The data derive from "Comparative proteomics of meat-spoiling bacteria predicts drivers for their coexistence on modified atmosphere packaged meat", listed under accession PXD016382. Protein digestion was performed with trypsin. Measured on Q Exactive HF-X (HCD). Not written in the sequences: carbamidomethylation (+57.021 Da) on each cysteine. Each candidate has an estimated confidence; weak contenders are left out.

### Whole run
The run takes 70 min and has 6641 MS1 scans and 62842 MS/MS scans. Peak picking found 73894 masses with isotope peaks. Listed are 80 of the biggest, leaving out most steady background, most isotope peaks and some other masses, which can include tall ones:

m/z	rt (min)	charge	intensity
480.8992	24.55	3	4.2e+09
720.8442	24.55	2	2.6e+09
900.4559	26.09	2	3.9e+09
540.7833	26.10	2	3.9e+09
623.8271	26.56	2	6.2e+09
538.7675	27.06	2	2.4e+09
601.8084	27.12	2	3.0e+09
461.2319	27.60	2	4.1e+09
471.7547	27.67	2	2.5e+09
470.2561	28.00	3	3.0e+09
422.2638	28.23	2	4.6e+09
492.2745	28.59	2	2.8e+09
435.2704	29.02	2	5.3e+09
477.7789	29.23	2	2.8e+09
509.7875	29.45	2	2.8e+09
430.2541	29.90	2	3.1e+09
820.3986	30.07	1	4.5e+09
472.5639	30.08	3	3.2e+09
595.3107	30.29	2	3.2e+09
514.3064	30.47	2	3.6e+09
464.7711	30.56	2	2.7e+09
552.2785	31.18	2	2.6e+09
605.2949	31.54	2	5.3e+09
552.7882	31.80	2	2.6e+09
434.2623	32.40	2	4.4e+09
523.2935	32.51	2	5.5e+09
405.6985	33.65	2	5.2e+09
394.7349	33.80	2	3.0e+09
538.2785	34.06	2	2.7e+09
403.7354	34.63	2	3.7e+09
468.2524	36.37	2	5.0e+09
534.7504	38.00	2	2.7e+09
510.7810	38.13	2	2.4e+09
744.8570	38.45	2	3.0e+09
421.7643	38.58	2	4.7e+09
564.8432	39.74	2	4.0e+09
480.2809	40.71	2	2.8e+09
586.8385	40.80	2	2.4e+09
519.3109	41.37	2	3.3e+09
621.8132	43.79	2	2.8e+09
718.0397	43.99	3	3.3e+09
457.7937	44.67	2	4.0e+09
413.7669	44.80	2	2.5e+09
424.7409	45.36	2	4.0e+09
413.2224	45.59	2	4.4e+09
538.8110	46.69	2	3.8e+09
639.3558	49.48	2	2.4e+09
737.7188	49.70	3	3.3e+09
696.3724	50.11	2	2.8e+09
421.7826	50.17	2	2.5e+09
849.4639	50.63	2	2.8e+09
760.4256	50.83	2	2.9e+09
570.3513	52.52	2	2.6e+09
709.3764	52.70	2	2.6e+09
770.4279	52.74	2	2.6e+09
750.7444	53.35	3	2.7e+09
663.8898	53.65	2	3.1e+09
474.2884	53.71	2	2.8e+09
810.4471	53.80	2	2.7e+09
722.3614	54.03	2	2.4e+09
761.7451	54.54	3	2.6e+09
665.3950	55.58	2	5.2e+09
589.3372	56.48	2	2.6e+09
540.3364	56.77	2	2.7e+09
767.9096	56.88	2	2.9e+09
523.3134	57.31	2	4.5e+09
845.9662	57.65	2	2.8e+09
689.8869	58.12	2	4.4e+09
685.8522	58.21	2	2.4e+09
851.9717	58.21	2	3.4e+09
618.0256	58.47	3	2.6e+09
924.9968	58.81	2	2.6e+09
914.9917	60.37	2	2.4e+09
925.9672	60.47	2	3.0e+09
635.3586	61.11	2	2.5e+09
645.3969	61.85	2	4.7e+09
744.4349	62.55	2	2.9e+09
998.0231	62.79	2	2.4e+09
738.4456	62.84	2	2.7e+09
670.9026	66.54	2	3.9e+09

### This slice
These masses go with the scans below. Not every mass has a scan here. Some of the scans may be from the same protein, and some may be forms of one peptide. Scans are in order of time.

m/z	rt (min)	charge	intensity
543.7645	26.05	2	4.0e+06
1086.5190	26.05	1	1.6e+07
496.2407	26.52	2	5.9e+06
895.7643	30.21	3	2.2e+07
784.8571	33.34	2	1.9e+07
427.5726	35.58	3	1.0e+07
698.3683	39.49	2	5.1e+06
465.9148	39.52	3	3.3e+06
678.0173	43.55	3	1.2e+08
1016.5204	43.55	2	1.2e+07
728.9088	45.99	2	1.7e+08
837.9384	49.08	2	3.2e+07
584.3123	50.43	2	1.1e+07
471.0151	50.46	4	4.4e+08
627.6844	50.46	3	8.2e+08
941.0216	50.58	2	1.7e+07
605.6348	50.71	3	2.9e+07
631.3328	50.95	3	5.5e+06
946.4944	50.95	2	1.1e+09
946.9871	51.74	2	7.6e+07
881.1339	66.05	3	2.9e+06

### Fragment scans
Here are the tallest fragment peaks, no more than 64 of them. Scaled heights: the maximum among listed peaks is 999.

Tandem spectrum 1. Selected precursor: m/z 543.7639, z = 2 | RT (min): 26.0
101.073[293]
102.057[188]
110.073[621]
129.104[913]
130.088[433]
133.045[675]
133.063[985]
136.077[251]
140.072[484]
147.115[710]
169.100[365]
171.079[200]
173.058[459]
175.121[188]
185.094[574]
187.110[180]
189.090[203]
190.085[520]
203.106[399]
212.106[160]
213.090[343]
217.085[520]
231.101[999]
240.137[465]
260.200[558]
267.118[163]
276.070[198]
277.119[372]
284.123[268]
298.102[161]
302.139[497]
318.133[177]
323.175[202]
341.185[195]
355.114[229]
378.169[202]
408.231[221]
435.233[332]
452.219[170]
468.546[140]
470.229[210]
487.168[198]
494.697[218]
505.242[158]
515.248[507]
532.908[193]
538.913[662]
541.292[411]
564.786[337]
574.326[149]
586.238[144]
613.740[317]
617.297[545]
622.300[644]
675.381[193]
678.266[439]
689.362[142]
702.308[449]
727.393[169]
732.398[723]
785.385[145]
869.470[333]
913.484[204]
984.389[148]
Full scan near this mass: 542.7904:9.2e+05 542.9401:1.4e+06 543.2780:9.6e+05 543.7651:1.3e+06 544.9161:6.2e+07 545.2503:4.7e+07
Marked peaks: [(231.101, "b2"), (133.063, "y1"), (617.297, "y7"), (190.085, "y2"), (302.139, "b3"), (240.137, "APA internal"), (173.058, "y2-NH3"), (203.106, "a2"), (277.119, "y3"), (213.090, "b2-H2O"), (408.231, "PAPAA internal"), (470.229, "b5"), (378.169, "y4"), (341.185, "PAAT internal"), (102.057, "Imm-E"), (452.219, "b5-H2O"), (785.385, "y9")]
Ranked matches:
- TEAPAPAATSGN, high, 99%
From: Dihydrolipoamide acetyltransferase component of pyruvate dehydrogenase complex (RAK27_16750, A0AAW9K7Y3)

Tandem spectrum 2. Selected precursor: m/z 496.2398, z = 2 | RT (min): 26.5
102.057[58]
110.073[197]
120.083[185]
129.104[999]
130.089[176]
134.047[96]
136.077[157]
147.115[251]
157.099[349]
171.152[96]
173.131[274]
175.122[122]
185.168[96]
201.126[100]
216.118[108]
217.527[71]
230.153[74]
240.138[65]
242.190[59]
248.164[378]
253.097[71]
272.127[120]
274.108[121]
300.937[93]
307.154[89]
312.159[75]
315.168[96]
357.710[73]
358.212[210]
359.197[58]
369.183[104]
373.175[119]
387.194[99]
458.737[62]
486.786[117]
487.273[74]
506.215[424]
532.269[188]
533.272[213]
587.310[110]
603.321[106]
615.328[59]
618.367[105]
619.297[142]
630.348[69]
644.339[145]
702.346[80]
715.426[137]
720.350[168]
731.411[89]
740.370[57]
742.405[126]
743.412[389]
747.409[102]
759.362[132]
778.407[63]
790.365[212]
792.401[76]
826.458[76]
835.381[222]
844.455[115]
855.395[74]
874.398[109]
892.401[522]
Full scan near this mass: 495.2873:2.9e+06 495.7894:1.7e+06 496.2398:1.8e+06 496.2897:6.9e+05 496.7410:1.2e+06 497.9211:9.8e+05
Marked peaks: [(129.104, "a2"), (892.401, "y8"), (506.215, "y4"), (157.099, "b2"), (835.381, "y7"), (720.350, "y6"), (619.297, "y5"), (274.108, "GDT internal"), (272.127, "b3"), (373.175, "b4"), (874.398, "y8-H2O"), (387.194, "GDTI internal"), (134.047, "y1"), (702.346, "y6-H2O"), (102.057, "Imm-E")]
Ranked matches:
- VGDTIKEDD, high, 99%
From: Dihydrolipoamide acetyltransferase component of pyruvate dehydrogenase complex (RAK27_16750, A0AAW9K7Y3)

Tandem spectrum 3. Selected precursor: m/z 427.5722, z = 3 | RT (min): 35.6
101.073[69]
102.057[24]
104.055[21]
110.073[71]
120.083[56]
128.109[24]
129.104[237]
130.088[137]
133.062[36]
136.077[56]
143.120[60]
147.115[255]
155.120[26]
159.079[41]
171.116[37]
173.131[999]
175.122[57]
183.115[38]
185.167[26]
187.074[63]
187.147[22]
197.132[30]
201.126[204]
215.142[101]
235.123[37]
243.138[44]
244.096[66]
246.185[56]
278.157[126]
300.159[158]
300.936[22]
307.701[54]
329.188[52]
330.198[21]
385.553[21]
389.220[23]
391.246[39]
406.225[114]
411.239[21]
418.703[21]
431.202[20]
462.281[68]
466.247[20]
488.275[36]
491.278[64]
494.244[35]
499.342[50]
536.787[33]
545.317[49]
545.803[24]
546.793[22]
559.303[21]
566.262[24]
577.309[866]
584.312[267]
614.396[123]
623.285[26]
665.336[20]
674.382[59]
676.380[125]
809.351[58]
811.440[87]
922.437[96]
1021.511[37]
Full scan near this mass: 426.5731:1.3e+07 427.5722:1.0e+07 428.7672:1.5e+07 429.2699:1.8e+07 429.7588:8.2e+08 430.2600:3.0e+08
Marked peaks: [(584.312, "y11²⁺"), (147.115, "y1"), (129.104, "y1-H2O"), (300.159, "b3"), (130.088, "y1-NH3"), (406.225, "y7²⁺"), (922.437, "b9"), (811.440, "y7"), (110.073, "Imm-H"), (244.096, "GEG internal"), (491.278, "y9²⁺"), (143.120, "a2"), (674.382, "y6"), (246.185, "y2"), (171.116, "b2"), (102.057, "Imm-E"), (546.793, "y10-H2O²⁺")]
Ranked matches:
- IGEGIHEGEIVK, high, 99%
From: Dihydrolipoamide acetyltransferase component of pyruvate dehydrogenase complex (RAK27_16750, A0AAW9K7Y3)

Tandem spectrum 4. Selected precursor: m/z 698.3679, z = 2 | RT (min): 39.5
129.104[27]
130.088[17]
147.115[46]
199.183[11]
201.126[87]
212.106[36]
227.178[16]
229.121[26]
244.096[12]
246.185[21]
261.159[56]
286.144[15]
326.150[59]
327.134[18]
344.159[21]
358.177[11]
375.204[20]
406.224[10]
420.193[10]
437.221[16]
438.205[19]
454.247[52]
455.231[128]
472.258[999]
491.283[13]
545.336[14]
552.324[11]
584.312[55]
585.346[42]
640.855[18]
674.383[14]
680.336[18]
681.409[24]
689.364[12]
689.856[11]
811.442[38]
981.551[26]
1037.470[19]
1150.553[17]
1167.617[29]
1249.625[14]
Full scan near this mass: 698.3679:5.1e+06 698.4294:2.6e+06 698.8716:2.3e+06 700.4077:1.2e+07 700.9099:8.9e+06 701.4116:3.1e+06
Compared with scan 3, the neutral mass is about 115.03 Da heavier. The peaks in common include scan 3's y1, y2, y6, y7, y7²⁺, y9²⁺ and y11²⁺. Moved by the same mass: that scan's b2 to 286.144 (b3 here), b9 to 1037.470 (b10 here).
Marked peaks: [(201.126, "a2"), (584.312, "y11²⁺"), (147.115, "y1"), (811.442, "y7"), (1167.617, "y11"), (129.104, "y1-H2O"), (981.551, "y9"), (229.121, "b2"), (246.185, "y2"), (1037.470, "b10"), (640.855, "y12²⁺"), (130.088, "y1-NH3"), (1150.553, "b11"), (437.221, "EGIH internal"), (286.144, "b3"), (545.336, "y5"), (674.383, "y6"), (1249.625, "b12"), (491.283, "y9²⁺"), (244.096, "GEG internal"), (689.364, "prec-H2O²⁺"), (689.856, "prec-NH3²⁺"), (406.224, "y7²⁺")]
Ranked matches:
- DIGEGIHEGEIVK, high, 99%
From: Dihydrolipoamide acetyltransferase component of pyruvate dehydrogenase complex (RAK27_16750, A0AAW9K7Y3)

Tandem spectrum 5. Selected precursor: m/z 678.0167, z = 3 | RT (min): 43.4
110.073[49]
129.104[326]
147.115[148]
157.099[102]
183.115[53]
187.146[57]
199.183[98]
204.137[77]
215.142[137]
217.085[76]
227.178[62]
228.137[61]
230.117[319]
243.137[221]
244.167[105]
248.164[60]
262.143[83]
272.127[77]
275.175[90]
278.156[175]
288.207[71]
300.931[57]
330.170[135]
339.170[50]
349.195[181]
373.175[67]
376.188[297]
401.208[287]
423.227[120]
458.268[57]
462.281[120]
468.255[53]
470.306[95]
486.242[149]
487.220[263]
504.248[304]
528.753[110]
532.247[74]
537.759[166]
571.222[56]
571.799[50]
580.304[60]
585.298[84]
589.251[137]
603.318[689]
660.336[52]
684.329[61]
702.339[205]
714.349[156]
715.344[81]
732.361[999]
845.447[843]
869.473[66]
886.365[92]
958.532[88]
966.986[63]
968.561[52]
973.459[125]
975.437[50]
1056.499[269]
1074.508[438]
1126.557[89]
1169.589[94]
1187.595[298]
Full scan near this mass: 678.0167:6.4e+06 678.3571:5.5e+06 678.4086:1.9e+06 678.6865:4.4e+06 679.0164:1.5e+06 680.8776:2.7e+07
Compared with scan 2, this peptide measures about 1040.56 Da heavier. Recurring here: that scan's b2, b3 and b4.
Marked peaks: [(732.361, "y6"), (845.447, "y7"), (603.318, "y5"), (1074.508, "b10"), (129.104, "a2"), (504.248, "y4"), (1187.595, "b11"), (376.188, "y3"), (1056.499, "b10-H2O"), (487.220, "y4-NH3"), (243.137, "LE internal"), (537.759, "b10²⁺"), (714.349, "y6-H2O"), (147.115, "y1"), (215.142, "TI internal"), (330.170, "DTI internal"), (973.459, "b9"), (423.227, "y7²⁺"), (528.753, "b10-H2O²⁺"), (157.099, "b2"), (199.183, "LL-CO internal"), (1169.589, "b11-H2O"), (958.532, "y8"), (262.143, "y2"), (272.127, "b3"), (217.085, "DT internal"), (373.175, "b4"), (966.986, "y17²⁺"), (227.178, "LL internal"), (228.137, "VQ internal"), (458.268, "DTIK internal"), (187.146, "TI-CO internal"), (468.255, "b5-H2O")]
Ranked matches:
- VGDTIKEDDTLLEVQNDK, high, 99%
From: Dihydrolipoamide acetyltransferase component of pyruvate dehydrogenase complex (RAK27_16750, A0AAW9K7Y3)

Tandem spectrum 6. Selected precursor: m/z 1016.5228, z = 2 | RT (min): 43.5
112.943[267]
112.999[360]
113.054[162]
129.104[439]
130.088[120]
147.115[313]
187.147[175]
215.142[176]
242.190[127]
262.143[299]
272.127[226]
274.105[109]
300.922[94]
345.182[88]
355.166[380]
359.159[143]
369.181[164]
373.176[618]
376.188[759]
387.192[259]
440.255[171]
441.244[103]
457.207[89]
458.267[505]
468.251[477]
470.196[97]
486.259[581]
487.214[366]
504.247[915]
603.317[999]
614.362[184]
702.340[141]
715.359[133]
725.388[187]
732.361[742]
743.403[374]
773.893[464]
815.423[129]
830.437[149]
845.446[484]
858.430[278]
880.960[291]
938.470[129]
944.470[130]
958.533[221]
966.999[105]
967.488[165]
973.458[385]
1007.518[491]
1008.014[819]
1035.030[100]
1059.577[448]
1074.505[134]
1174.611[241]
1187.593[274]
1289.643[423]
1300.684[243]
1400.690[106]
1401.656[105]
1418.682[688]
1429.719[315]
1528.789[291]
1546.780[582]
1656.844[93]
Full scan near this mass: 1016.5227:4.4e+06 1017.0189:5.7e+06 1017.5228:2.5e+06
The same neutral mass as scan 5, in a different charge state and at about the same time. The peaks in common include scan 5's y1, y2, y3, y4, y5, y6, y7 and y8.
Marked peaks: [(603.317, "y5"), (504.247, "y4"), (1008.014, "prec-NH3²⁺"), (376.188, "y3"), (732.361, "y6"), (1418.682, "y12"), (373.176, "b4"), (1546.780, "y13"), (486.259, "b5"), (458.267, "a5"), (1007.518, "prec-H2O²⁺"), (845.446, "y7"), (468.251, "b5-H2O"), (773.893, "y13²⁺"), (1059.577, "y9"), (129.104, "a2"), (1289.643, "y11"), (973.458, "b9"), (355.166, "b4-H2O"), (743.403, "b7"), (1429.719, "b13"), (147.115, "y1"), (262.143, "y2"), (880.960, "y15²⁺"), (1528.789, "b14"), (858.430, "b8"), (1187.593, "b11"), (387.192, "GDTI internal"), (1300.684, "b12"), (1174.611, "y10"), (272.127, "b3"), (958.533, "y8"), (725.388, "b7-H2O"), (614.362, "b6"), (215.142, "TI internal"), (187.147, "TI-CO internal"), (830.437, "y14²⁺"), (359.159, "y3-NH3"), (1074.505, "b10"), (715.359, "b13²⁺"), (938.470, "y16²⁺"), (242.190, "IK internal"), (130.088, "y1-NH3"), (274.105, "GDT internal"), (1401.656, "y12-NH3"), (1656.844, "b15"), (457.207, "VQND internal"), (345.182, "a4")]
Ranked matches:
- VGDTIKEDDTLLEVQNDK, high, 99%
From: Dihydrolipoamide acetyltransferase component of pyruvate dehydrogenase complex (RAK27_16750, A0AAW9K7Y3)

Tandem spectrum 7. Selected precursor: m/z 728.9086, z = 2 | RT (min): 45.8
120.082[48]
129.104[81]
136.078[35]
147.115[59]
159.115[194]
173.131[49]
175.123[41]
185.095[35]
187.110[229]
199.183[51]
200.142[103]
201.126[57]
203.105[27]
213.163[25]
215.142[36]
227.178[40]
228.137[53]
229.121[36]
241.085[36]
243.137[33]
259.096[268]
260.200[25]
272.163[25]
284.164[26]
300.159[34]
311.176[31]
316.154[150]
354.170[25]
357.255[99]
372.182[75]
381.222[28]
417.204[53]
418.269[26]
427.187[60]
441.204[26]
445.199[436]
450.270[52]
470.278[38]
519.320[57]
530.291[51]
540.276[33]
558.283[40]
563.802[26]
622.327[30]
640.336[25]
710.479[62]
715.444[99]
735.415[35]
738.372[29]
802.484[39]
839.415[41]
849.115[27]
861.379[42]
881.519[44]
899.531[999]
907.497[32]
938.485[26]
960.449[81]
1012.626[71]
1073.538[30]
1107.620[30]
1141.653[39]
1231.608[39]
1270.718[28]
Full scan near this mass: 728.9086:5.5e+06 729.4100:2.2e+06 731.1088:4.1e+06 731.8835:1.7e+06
Marked peaks: [(899.531, "y9"), (445.199, "b4"), (259.096, "EE internal"), (187.110, "b2"), (159.115, "a2"), (316.154, "b3"), (715.444, "y7"), (129.104, "y1-H2O"), (372.182, "EEI internal"), (1012.626, "y10"), (427.187, "b4-H2O"), (147.115, "y1"), (519.320, "y5"), (201.126, "VT internal"), (417.204, "a4"), (450.270, "y9²⁺"), (530.291, "a5"), (173.131, "VT-CO internal"), (881.519, "y9-H2O"), (558.283, "b5"), (1141.653, "y11"), (802.484, "y8"), (215.142, "TI internal"), (241.085, "EE-H2O internal"), (229.121, "VE internal"), (185.095, "PS internal"), (243.137, "EI internal"), (540.276, "b5-H2O"), (418.269, "y4"), (284.164, "SPV internal"), (354.170, "EEI-H2O internal"), (260.200, "y2"), (272.163, "GTI internal")]
Ranked matches:
- SVEEIPSPVTGTIK, high, 99%
From: Dihydrolipoamide acetyltransferase component of pyruvate dehydrogenase complex (RAK27_16750, A0AAW9K7Y3)

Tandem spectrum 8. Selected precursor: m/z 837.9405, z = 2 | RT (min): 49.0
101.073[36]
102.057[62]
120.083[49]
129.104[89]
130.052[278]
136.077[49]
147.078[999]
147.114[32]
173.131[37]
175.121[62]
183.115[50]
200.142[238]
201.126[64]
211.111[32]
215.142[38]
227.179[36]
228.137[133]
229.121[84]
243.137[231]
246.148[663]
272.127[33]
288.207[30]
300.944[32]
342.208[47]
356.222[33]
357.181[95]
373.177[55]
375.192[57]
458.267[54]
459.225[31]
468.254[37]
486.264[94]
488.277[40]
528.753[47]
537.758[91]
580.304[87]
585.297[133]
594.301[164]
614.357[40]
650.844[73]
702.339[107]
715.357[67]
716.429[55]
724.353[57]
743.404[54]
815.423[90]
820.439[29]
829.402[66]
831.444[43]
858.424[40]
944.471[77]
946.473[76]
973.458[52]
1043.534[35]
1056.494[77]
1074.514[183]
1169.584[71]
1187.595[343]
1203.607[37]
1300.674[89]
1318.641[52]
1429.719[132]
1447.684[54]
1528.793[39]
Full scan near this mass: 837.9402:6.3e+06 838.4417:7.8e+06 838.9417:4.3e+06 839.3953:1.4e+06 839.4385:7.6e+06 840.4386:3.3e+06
Relative to scan 5, this peptide measures about 357.16 Da lighter. Shared peaks include scan 5's b3, b4, b9, b10, b10²⁺ and b11. Shifted by that mass: scan 5's y5 to 246.148 (y2 here), y6 to 375.192 (y3 here), y7 to 488.277 (y4 here).
Marked peaks: [(147.078, "y1"), (246.148, "y2"), (1187.595, "b11"), (130.052, "y1-NH3"), (243.137, "LE internal"), (1074.514, "b10"), (594.301, "b11²⁺"), (585.297, "b11-H2O²⁺"), (228.137, "y2-H2O"), (1429.719, "b13"), (357.181, "y3-H2O"), (486.264, "b5"), (537.758, "b10²⁺"), (1300.674, "b12"), (129.104, "a2"), (229.121, "y2-NH3"), (1056.494, "b10-H2O"), (650.844, "b12²⁺"), (1169.584, "b11-H2O"), (715.357, "b13²⁺"), (102.057, "Imm-E"), (375.192, "y3"), (373.177, "b4"), (743.404, "b7"), (458.267, "a5"), (973.458, "b9"), (528.753, "b10-H2O²⁺"), (342.208, "LEV internal"), (614.357, "b6"), (488.277, "y4"), (858.424, "b8"), (1528.793, "b14"), (215.142, "TI internal"), (468.254, "b5-H2O"), (101.073, "Imm-Q"), (227.179, "LL internal"), (356.222, "LLE internal"), (272.127, "b3")]
Ranked matches:
- VGDTIKEDDTLLEVQ, high, 99%
From: Dihydrolipoamide acetyltransferase component of pyruvate dehydrogenase complex (RAK27_16750, A0AAW9K7Y3)

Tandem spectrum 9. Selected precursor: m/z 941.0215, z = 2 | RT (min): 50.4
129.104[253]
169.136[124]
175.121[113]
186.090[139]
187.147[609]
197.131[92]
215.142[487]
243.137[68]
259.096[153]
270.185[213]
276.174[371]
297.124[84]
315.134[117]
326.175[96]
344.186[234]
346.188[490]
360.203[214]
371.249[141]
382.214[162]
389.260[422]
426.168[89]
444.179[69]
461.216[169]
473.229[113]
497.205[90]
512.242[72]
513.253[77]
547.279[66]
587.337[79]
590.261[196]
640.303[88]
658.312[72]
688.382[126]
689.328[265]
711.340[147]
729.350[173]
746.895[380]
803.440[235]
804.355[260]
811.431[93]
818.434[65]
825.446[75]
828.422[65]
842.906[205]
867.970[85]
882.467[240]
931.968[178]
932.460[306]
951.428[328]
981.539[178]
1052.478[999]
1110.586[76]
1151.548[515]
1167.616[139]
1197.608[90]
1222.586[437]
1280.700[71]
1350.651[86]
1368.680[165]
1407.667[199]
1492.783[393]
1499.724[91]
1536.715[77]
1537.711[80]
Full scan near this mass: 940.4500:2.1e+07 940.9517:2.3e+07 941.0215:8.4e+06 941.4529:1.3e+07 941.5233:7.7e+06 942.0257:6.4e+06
Marked peaks: [(389.260, "b3"), (1492.783, "y14"), (746.895, "y14²⁺"), (276.174, "b2"), (129.104, "y1-H2O"), (803.440, "y15²⁺"), (371.249, "b3-H2O"), (1167.616, "y11"), (326.175, "LPD internal"), (867.970, "b16²⁺"), (1110.586, "y10"), (512.242, "PDIGE internal"), (1280.700, "y12"), (818.434, "b15²⁺")]
Ranked matches:
- FKLPDIGEGIHEGEIVK, high, 99%
From: Dihydrolipoamide acetyltransferase component of pyruvate dehydrogenase complex (RAK27_16750, A0AAW9K7Y3)
Likely also present: TLEEGQAVTFDVEDGNR (2+, m/z 940.45): y1 175.121, b2 215.142, b3 344.186, y3 346.188, y4 461.216, b4 473.229, y5 590.261, b6 658.312, y6 689.328, b7 729.350, y7 804.355, b8 828.422, y8 951.428, y9 1052.478, y10 1151.548, y11 1222.586, y12 1350.651, y13 1407.667, y14 1536.715

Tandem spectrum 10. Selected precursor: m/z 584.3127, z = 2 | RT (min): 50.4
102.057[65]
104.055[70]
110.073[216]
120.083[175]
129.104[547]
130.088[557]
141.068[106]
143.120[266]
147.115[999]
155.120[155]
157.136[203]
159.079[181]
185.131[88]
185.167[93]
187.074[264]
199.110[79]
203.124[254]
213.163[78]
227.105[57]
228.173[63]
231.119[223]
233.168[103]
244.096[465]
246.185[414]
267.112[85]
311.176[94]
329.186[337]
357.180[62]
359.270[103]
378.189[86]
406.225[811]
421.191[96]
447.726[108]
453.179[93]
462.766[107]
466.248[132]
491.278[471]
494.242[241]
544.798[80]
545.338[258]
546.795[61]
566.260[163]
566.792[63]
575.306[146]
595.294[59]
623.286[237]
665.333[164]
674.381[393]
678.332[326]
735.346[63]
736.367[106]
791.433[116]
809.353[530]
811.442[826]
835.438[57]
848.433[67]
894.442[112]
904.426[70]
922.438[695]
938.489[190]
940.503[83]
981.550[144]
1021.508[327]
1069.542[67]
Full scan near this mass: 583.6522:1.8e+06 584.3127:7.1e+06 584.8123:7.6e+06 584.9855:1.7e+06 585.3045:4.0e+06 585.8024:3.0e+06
Compared with scan 3, this peptide measures about 113.08 Da lighter. Shared peaks include scan 3's y1, y2, y6, y7, y7²⁺ and y9²⁺. Moved by the same mass: scan 3's b3 to 187.074 (b2 here), b9 to 809.353 (b8 here).
Marked peaks: [(147.115, "y1"), (811.442, "y7"), (406.225, "y7²⁺"), (922.438, "b9"), (130.088, "y1-NH3"), (129.104, "y1-H2O"), (809.353, "b8"), (491.278, "y9²⁺"), (244.096, "b3"), (246.185, "y2"), (674.381, "y6"), (329.186, "a4"), (1021.508, "b10"), (187.074, "b2"), (545.338, "y5"), (494.242, "b5"), (623.286, "b6"), (110.073, "Imm-H"), (159.079, "a2"), (575.306, "prec-H2O²⁺"), (981.550, "y9"), (466.248, "a5"), (894.442, "a9"), (462.766, "y8²⁺"), (359.270, "y3"), (453.179, "HEGE internal"), (185.167, "IV-CO internal"), (267.112, "HE internal"), (213.163, "IV internal"), (904.426, "b9-H2O"), (102.057, "Imm-E"), (228.173, "y2-H2O"), (357.180, "b4"), (546.795, "y10-H2O²⁺"), (595.294, "a6")]
Ranked matches:
- GEGIHEGEIVK, high, 99%
From: Dihydrolipoamide acetyltransferase component of pyruvate dehydrogenase complex (RAK27_16750, A0AAW9K7Y3)

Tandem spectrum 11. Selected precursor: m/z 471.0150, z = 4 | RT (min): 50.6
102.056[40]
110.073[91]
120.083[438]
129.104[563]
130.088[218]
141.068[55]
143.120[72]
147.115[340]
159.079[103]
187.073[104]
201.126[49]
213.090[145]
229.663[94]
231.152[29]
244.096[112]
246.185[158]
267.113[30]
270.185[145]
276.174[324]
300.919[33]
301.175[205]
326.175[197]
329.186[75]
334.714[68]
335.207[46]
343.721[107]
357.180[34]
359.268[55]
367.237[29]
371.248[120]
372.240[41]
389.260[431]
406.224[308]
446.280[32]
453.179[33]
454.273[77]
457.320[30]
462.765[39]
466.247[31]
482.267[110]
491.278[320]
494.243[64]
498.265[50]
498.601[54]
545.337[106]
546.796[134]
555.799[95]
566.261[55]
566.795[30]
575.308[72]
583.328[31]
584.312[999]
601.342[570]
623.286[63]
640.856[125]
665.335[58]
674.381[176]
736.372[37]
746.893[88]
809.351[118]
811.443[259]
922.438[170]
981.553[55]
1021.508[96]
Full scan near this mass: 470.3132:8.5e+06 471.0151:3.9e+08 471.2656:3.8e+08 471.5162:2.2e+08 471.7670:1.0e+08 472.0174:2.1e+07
Same neutral mass as scan 9, in a different charge state and at about the same time. The peaks in common include scan 9's b2, b3 and y14²⁺.
Marked peaks: [(584.312, "y11²⁺"), (601.342, "b5"), (129.104, "y1-H2O"), (120.083, "Imm-F"), (389.260, "b3"), (147.115, "y1"), (276.174, "b2"), (491.278, "y9²⁺"), (406.224, "y7²⁺"), (811.443, "y7"), (130.088, "y1-NH3"), (301.175, "b5²⁺"), (326.175, "LPD internal"), (674.381, "y6"), (246.185, "y2"), (213.090, "PD internal"), (546.796, "y10-H2O²⁺"), (640.856, "y12²⁺"), (371.248, "b3-H2O"), (244.096, "GEG internal"), (545.337, "y5"), (187.073, "GE internal"), (159.079, "GE-CO internal"), (555.799, "y10²⁺"), (110.073, "Imm-H"), (746.893, "y14²⁺"), (454.273, "KLPD internal"), (575.308, "y11-H2O²⁺"), (359.268, "y3"), (981.553, "y9"), (498.601, "y14³⁺ M+1"), (498.265, "y14³⁺"), (102.056, "Imm-E"), (462.765, "y8²⁺"), (357.180, "IGEG internal"), (453.179, "HEGE internal"), (583.328, "b5-H2O"), (267.113, "HE internal")]
Ranked matches:
- FKLPDIGEGIHEGEIVK, high, 99%
From: Dihydrolipoamide acetyltransferase component of pyruvate dehydrogenase complex (RAK27_16750, A0AAW9K7Y3)

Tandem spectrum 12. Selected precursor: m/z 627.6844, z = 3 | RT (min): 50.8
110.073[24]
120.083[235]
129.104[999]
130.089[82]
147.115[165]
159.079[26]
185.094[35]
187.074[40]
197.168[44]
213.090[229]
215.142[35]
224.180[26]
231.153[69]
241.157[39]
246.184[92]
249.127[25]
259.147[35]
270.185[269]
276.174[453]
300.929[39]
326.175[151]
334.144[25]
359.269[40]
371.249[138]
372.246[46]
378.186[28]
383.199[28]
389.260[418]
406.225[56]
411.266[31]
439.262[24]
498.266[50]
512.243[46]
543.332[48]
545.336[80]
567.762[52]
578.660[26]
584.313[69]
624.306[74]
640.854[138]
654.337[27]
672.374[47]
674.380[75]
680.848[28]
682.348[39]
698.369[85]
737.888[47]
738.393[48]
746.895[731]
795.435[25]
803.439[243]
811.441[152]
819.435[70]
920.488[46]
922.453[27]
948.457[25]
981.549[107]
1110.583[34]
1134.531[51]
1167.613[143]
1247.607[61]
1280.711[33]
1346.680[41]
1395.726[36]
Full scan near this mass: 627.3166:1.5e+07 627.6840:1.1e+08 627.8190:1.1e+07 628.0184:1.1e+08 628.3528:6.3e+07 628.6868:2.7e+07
The same neutral mass as scan 11, at another charge and at about the same time. Shared peaks include that scan's y6, y7, y7²⁺, y9, y11²⁺, y12²⁺, y14²⁺ and y14³⁺.
Marked peaks: [(129.104, "y1-H2O"), (746.895, "y14²⁺"), (276.174, "b2"), (389.260, "b3"), (803.439, "y15²⁺"), (120.083, "Imm-F"), (213.090, "PD internal"), (147.115, "y1"), (811.441, "y7"), (326.175, "LPD internal"), (1167.613, "y11"), (371.249, "b3-H2O"), (640.854, "y12²⁺"), (981.549, "y9"), (246.184, "y2"), (698.369, "y13²⁺"), (130.089, "y1-NH3"), (545.336, "y5"), (674.380, "y6"), (584.313, "y11²⁺"), (406.225, "y7²⁺"), (498.266, "y14³⁺"), (738.393, "y14-H2O²⁺ M+1"), (737.888, "y14-H2O²⁺"), (512.243, "PDIGE internal"), (359.269, "y3"), (187.074, "GE internal"), (1395.726, "y13"), (259.147, "b2-NH3"), (185.094, "PD-CO internal"), (1280.711, "y12"), (383.199, "PDIG internal"), (159.079, "GE-CO internal"), (578.660, "y16³⁺"), (110.073, "Imm-H"), (439.262, "LPDI internal")]
Ranked matches:
- FKLPDIGEGIHEGEIVK, high, 99%
From: Dihydrolipoamide acetyltransferase component of pyruvate dehydrogenase complex (RAK27_16750, A0AAW9K7Y3)

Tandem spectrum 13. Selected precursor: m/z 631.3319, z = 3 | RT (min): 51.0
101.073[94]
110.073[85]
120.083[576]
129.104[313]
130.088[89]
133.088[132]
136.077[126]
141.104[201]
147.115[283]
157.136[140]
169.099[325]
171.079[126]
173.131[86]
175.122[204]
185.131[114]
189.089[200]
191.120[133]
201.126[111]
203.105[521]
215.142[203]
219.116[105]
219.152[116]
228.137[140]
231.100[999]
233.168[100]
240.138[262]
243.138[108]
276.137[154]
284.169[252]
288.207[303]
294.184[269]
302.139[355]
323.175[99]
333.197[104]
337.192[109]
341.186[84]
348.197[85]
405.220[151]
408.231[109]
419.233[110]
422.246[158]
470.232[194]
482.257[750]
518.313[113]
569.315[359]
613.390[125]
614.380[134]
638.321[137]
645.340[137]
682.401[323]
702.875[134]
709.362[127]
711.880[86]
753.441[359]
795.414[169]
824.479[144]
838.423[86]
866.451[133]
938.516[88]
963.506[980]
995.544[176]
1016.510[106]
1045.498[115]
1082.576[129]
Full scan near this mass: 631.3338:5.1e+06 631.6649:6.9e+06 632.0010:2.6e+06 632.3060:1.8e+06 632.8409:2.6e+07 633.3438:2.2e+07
Compared with scan 1, the neutral mass is about 805.46 Da heavier. Recurring here: scan 1's b2, b3 and b5. Moved by the same mass: scan 1's y1 to 938.516 (y8 here), y2 to 995.544 (y9 here), y3 to 1082.576 (y10 here).
Marked peaks: [(231.100, "b2"), (120.083, "Imm-F"), (203.105, "a2"), (569.315, "y4"), (753.441, "y6"), (302.139, "b3"), (169.099, "AP internal"), (682.401, "y5"), (129.104, "y1-H2O"), (147.115, "y1"), (294.184, "y2"), (240.138, "APA internal"), (141.104, "AP-CO internal"), (189.089, "TS internal"), (470.232, "b5"), (995.544, "y9"), (422.246, "y3"), (276.137, "FQ internal"), (405.220, "y3-NH3"), (824.479, "y7"), (157.136, "AL-CO internal"), (638.321, "b7"), (702.875, "y14-H2O²⁺"), (1082.576, "y10"), (709.362, "b8"), (171.079, "TS-H2O internal"), (185.131, "AL internal"), (337.192, "APAP internal"), (408.231, "PAPAA internal"), (101.073, "Imm-Q"), (130.088, "y1-NH3"), (938.516, "y8"), (711.880, "y14²⁺"), (341.186, "PAAT internal")]
Ranked matches:
- TEAPAPAATSGNAALFQFK, high, 99%
From: Dihydrolipoamide acetyltransferase component of pyruvate dehydrogenase complex (RAK27_16750, A0AAW9K7Y3)

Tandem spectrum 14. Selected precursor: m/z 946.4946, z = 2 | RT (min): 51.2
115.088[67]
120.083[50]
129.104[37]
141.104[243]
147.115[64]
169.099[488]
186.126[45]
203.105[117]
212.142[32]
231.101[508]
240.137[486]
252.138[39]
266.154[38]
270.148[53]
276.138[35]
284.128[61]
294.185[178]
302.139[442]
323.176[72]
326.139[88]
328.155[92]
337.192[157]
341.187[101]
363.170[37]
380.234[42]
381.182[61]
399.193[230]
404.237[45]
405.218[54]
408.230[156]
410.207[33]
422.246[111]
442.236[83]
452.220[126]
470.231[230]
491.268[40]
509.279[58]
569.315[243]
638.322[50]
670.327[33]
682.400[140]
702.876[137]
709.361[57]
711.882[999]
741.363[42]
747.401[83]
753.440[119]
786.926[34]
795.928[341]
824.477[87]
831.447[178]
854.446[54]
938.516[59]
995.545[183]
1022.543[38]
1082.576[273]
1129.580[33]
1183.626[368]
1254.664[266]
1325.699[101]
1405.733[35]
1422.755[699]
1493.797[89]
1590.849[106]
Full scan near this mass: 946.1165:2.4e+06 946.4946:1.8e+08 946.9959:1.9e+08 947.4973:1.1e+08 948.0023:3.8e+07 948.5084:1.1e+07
The same neutral mass as scan 13, in a different charge state and at about the same time. Shared peaks include that scan's y4, y5, y6, y7, y8, y9, y10 and y14²⁺.
Marked peaks: [(711.882, "y14²⁺"), (1422.755, "y14"), (231.101, "b2"), (169.099, "AP internal"), (240.137, "APA internal"), (302.139, "b3"), (1183.626, "y11"), (795.928, "y16²⁺"), (1082.576, "y10"), (1254.664, "y12"), (569.315, "y4"), (141.104, "AP-CO internal"), (470.231, "b5"), (399.193, "b4"), (995.545, "y9"), (831.447, "y17²⁺"), (294.185, "y2"), (337.192, "APAP internal"), (408.230, "PAPAA internal"), (682.400, "y5"), (702.876, "y14-H2O²⁺"), (452.220, "b5-H2O"), (753.440, "y6"), (203.105, "a2"), (422.246, "y3"), (1590.849, "y16"), (341.187, "PAAT internal"), (1325.699, "y13"), (1493.797, "y15"), (824.477, "y7"), (442.236, "a5"), (747.401, "y15²⁺"), (147.115, "y1"), (284.128, "b3-H2O"), (381.182, "b4-H2O"), (938.516, "y8"), (509.279, "PAPAAT internal"), (709.361, "b8"), (405.218, "y3-NH3"), (120.083, "Imm-F"), (638.322, "b7"), (404.237, "y3-H2O"), (266.154, "PAP internal"), (129.104, "y1-H2O"), (276.138, "FQ internal"), (1405.733, "y14-NH3"), (786.926, "y16-H2O²⁺")]
Ranked matches:
- TEAPAPAATSGNAALFQFK, high, 99%
From: Dihydrolipoamide acetyltransferase component of pyruvate dehydrogenase complex (RAK27_16750, A0AAW9K7Y3)

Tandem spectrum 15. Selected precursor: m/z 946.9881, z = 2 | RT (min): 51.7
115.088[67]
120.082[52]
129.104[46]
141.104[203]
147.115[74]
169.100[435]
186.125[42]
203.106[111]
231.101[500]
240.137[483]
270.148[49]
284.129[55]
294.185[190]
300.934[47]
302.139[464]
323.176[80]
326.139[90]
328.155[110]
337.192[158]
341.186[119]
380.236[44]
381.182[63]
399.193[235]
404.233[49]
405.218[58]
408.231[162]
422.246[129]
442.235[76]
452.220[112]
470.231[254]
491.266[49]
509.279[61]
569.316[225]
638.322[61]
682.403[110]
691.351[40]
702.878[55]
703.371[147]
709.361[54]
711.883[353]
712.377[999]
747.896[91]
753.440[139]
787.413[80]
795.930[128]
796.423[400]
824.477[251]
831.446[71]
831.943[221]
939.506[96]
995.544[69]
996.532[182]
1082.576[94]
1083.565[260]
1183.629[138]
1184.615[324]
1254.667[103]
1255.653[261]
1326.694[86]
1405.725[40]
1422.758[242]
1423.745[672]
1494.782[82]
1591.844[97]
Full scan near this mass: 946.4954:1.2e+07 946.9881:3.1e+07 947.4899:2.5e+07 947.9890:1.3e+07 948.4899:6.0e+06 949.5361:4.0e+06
Against scan 14, the neutral mass is about 0.99 Da heavier. Shared peaks include scan 14's b8, y1, y2, y3, y4, y5, y6 and y7. Shifted by that mass: that scan's y8 to 939.506, y9 to 996.532, y10 to 1083.565, y11 to 1184.615, y12 to 1255.653.
Marked peaks: [(712.377, "y14²⁺"), (1423.745, "y14"), (231.101, "b2"), (240.137, "APA internal"), (302.139, "b3"), (169.100, "AP internal"), (796.423, "y16²⁺"), (1184.615, "y11"), (1255.653, "y12"), (1083.565, "y10"), (470.231, "b5"), (824.477, "y7"), (399.193, "b4"), (569.316, "y4"), (831.943, "y17²⁺"), (141.104, "AP-CO internal"), (294.185, "y2"), (996.532, "y9"), (408.231, "PAPAA internal"), (337.192, "APAP internal"), (703.371, "y14-H2O²⁺"), (753.440, "y6"), (422.246, "y3"), (341.186, "PAAT internal"), (452.220, "b5-H2O"), (203.106, "a2"), (682.403, "y5"), (1591.844, "y16"), (939.506, "y8"), (747.896, "y15²⁺"), (1326.694, "y13"), (1494.782, "y15"), (787.413, "y16-H2O²⁺"), (442.235, "a5"), (147.115, "y1"), (381.182, "b4-H2O"), (509.279, "PAPAAT internal"), (638.322, "b7"), (405.218, "y3-NH3"), (284.129, "b3-H2O"), (709.361, "b8"), (120.082, "Imm-F"), (404.233, "y3-H2O"), (129.104, "y1-H2O"), (691.351, "b8-H2O"), (1405.725, "y14-H2O")]
Ranked matches:
- TEAPAPAATSGN[Deamidated]AALFQFK, high, 99%
From: Dihydrolipoamide acetyltransferase component of pyruvate dehydrogenase complex (RAK27_16750, A0AAW9K7Y3)

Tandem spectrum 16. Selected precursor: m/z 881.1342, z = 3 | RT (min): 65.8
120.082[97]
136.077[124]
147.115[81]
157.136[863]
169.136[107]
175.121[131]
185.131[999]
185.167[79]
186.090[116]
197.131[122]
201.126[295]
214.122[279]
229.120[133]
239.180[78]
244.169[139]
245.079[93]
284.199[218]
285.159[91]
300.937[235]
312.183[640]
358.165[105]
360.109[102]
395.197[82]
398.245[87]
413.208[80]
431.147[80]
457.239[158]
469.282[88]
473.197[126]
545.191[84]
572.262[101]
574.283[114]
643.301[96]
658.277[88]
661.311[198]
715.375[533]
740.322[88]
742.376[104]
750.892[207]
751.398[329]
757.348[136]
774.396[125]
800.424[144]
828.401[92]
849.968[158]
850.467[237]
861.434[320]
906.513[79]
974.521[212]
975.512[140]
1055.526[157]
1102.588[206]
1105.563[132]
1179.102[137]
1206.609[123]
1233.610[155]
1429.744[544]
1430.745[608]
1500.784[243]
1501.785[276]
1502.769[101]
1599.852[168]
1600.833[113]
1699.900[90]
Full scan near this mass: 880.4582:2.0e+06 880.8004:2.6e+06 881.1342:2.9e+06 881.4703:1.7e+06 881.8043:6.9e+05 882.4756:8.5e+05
Marked peaks: [(312.183, "y2"), (861.434, "y7"), (974.521, "y8"), (1102.588, "y9"), (661.311, "y5"), (175.121, "y1"), (774.396, "y6"), (574.283, "y4"), (120.082, "Imm-F"), (643.301, "y5-H2O")]
Ranked matches:
- AVVNADDEIVVAPVM[Oxidation]QLSLSFDHR, fairly high, 90%
From: a variant or close relative of Dihydrolipoamide acetyltransferase component of pyruvate dehydrogenase complex (RAK27_16750, A0AAW9K7Y3)

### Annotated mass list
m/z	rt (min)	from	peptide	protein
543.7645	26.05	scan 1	TEAPAPAATSGN	Dihydrolipoamide acetyltransferase component of pyruvate dehydrogenase complex (A0AAW9K7Y3)
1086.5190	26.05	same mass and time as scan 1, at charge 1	TEAPAPAATSGN	Dihydrolipoamide acetyltransferase component of pyruvate dehydrogenase complex (A0AAW9K7Y3)
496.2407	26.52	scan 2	VGDTIKEDD	Dihydrolipoamide acetyltransferase component of pyruvate dehydrogenase complex (A0AAW9K7Y3)
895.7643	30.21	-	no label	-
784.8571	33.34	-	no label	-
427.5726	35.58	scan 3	IGEGIHEGEIVK	Dihydrolipoamide acetyltransferase component of pyruvate dehydrogenase complex (A0AAW9K7Y3)
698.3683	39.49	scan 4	DIGEGIHEGEIVK	Dihydrolipoamide acetyltransferase component of pyruvate dehydrogenase complex (A0AAW9K7Y3)
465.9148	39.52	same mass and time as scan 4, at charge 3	DIGEGIHEGEIVK	Dihydrolipoamide acetyltransferase component of pyruvate dehydrogenase complex (A0AAW9K7Y3)
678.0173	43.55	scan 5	VGDTIKEDDTLLEVQNDK	Dihydrolipoamide acetyltransferase component of pyruvate dehydrogenase complex (A0AAW9K7Y3)
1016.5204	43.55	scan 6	VGDTIKEDDTLLEVQNDK	Dihydrolipoamide acetyltransferase component of pyruvate dehydrogenase complex (A0AAW9K7Y3)
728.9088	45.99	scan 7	SVEEIPSPVTGTIK	Dihydrolipoamide acetyltransferase component of pyruvate dehydrogenase complex (A0AAW9K7Y3)
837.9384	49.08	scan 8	VGDTIKEDDTLLEVQ	Dihydrolipoamide acetyltransferase component of pyruvate dehydrogenase complex (A0AAW9K7Y3)
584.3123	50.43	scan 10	GEGIHEGEIVK	Dihydrolipoamide acetyltransferase component of pyruvate dehydrogenase complex (A0AAW9K7Y3)
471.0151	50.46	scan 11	FKLPDIGEGIHEGEIVK	Dihydrolipoamide acetyltransferase component of pyruvate dehydrogenase complex (A0AAW9K7Y3)
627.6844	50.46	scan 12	FKLPDIGEGIHEGEIVK	Dihydrolipoamide acetyltransferase component of pyruvate dehydrogenase complex (A0AAW9K7Y3)
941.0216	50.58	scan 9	FKLPDIGEGIHEGEIVK	Dihydrolipoamide acetyltransferase component of pyruvate dehydrogenase complex (A0AAW9K7Y3)
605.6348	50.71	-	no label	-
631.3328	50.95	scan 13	TEAPAPAATSGNAALFQFK	Dihydrolipoamide acetyltransferase component of pyruvate dehydrogenase complex (A0AAW9K7Y3)
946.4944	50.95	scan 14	TEAPAPAATSGNAALFQFK	Dihydrolipoamide acetyltransferase component of pyruvate dehydrogenase complex (A0AAW9K7Y3)
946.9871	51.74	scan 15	TEAPAPAATSGN[Deamidated]AALFQFK	Dihydrolipoamide acetyltransferase component of pyruvate dehydrogenase complex (A0AAW9K7Y3)
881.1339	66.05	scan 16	AVVNADDEIVVAPVM[Oxidation]QLSLSFDHR	a variant or close relative of Dihydrolipoamide acetyltransferase component of pyruvate dehydrogenase complex (A0AAW9K7Y3)

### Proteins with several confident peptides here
- Scans 1, 2, 3, 4, 5, 6, 7, 8, 9, 10, 11, 12, 13, 14, 15 and 16: 11 peptides of Dihydrolipoamide acetyltransferase component of pyruvate dehydrogenase complex (RAK27_16750, A0AAW9K7Y3) or of its close relatives.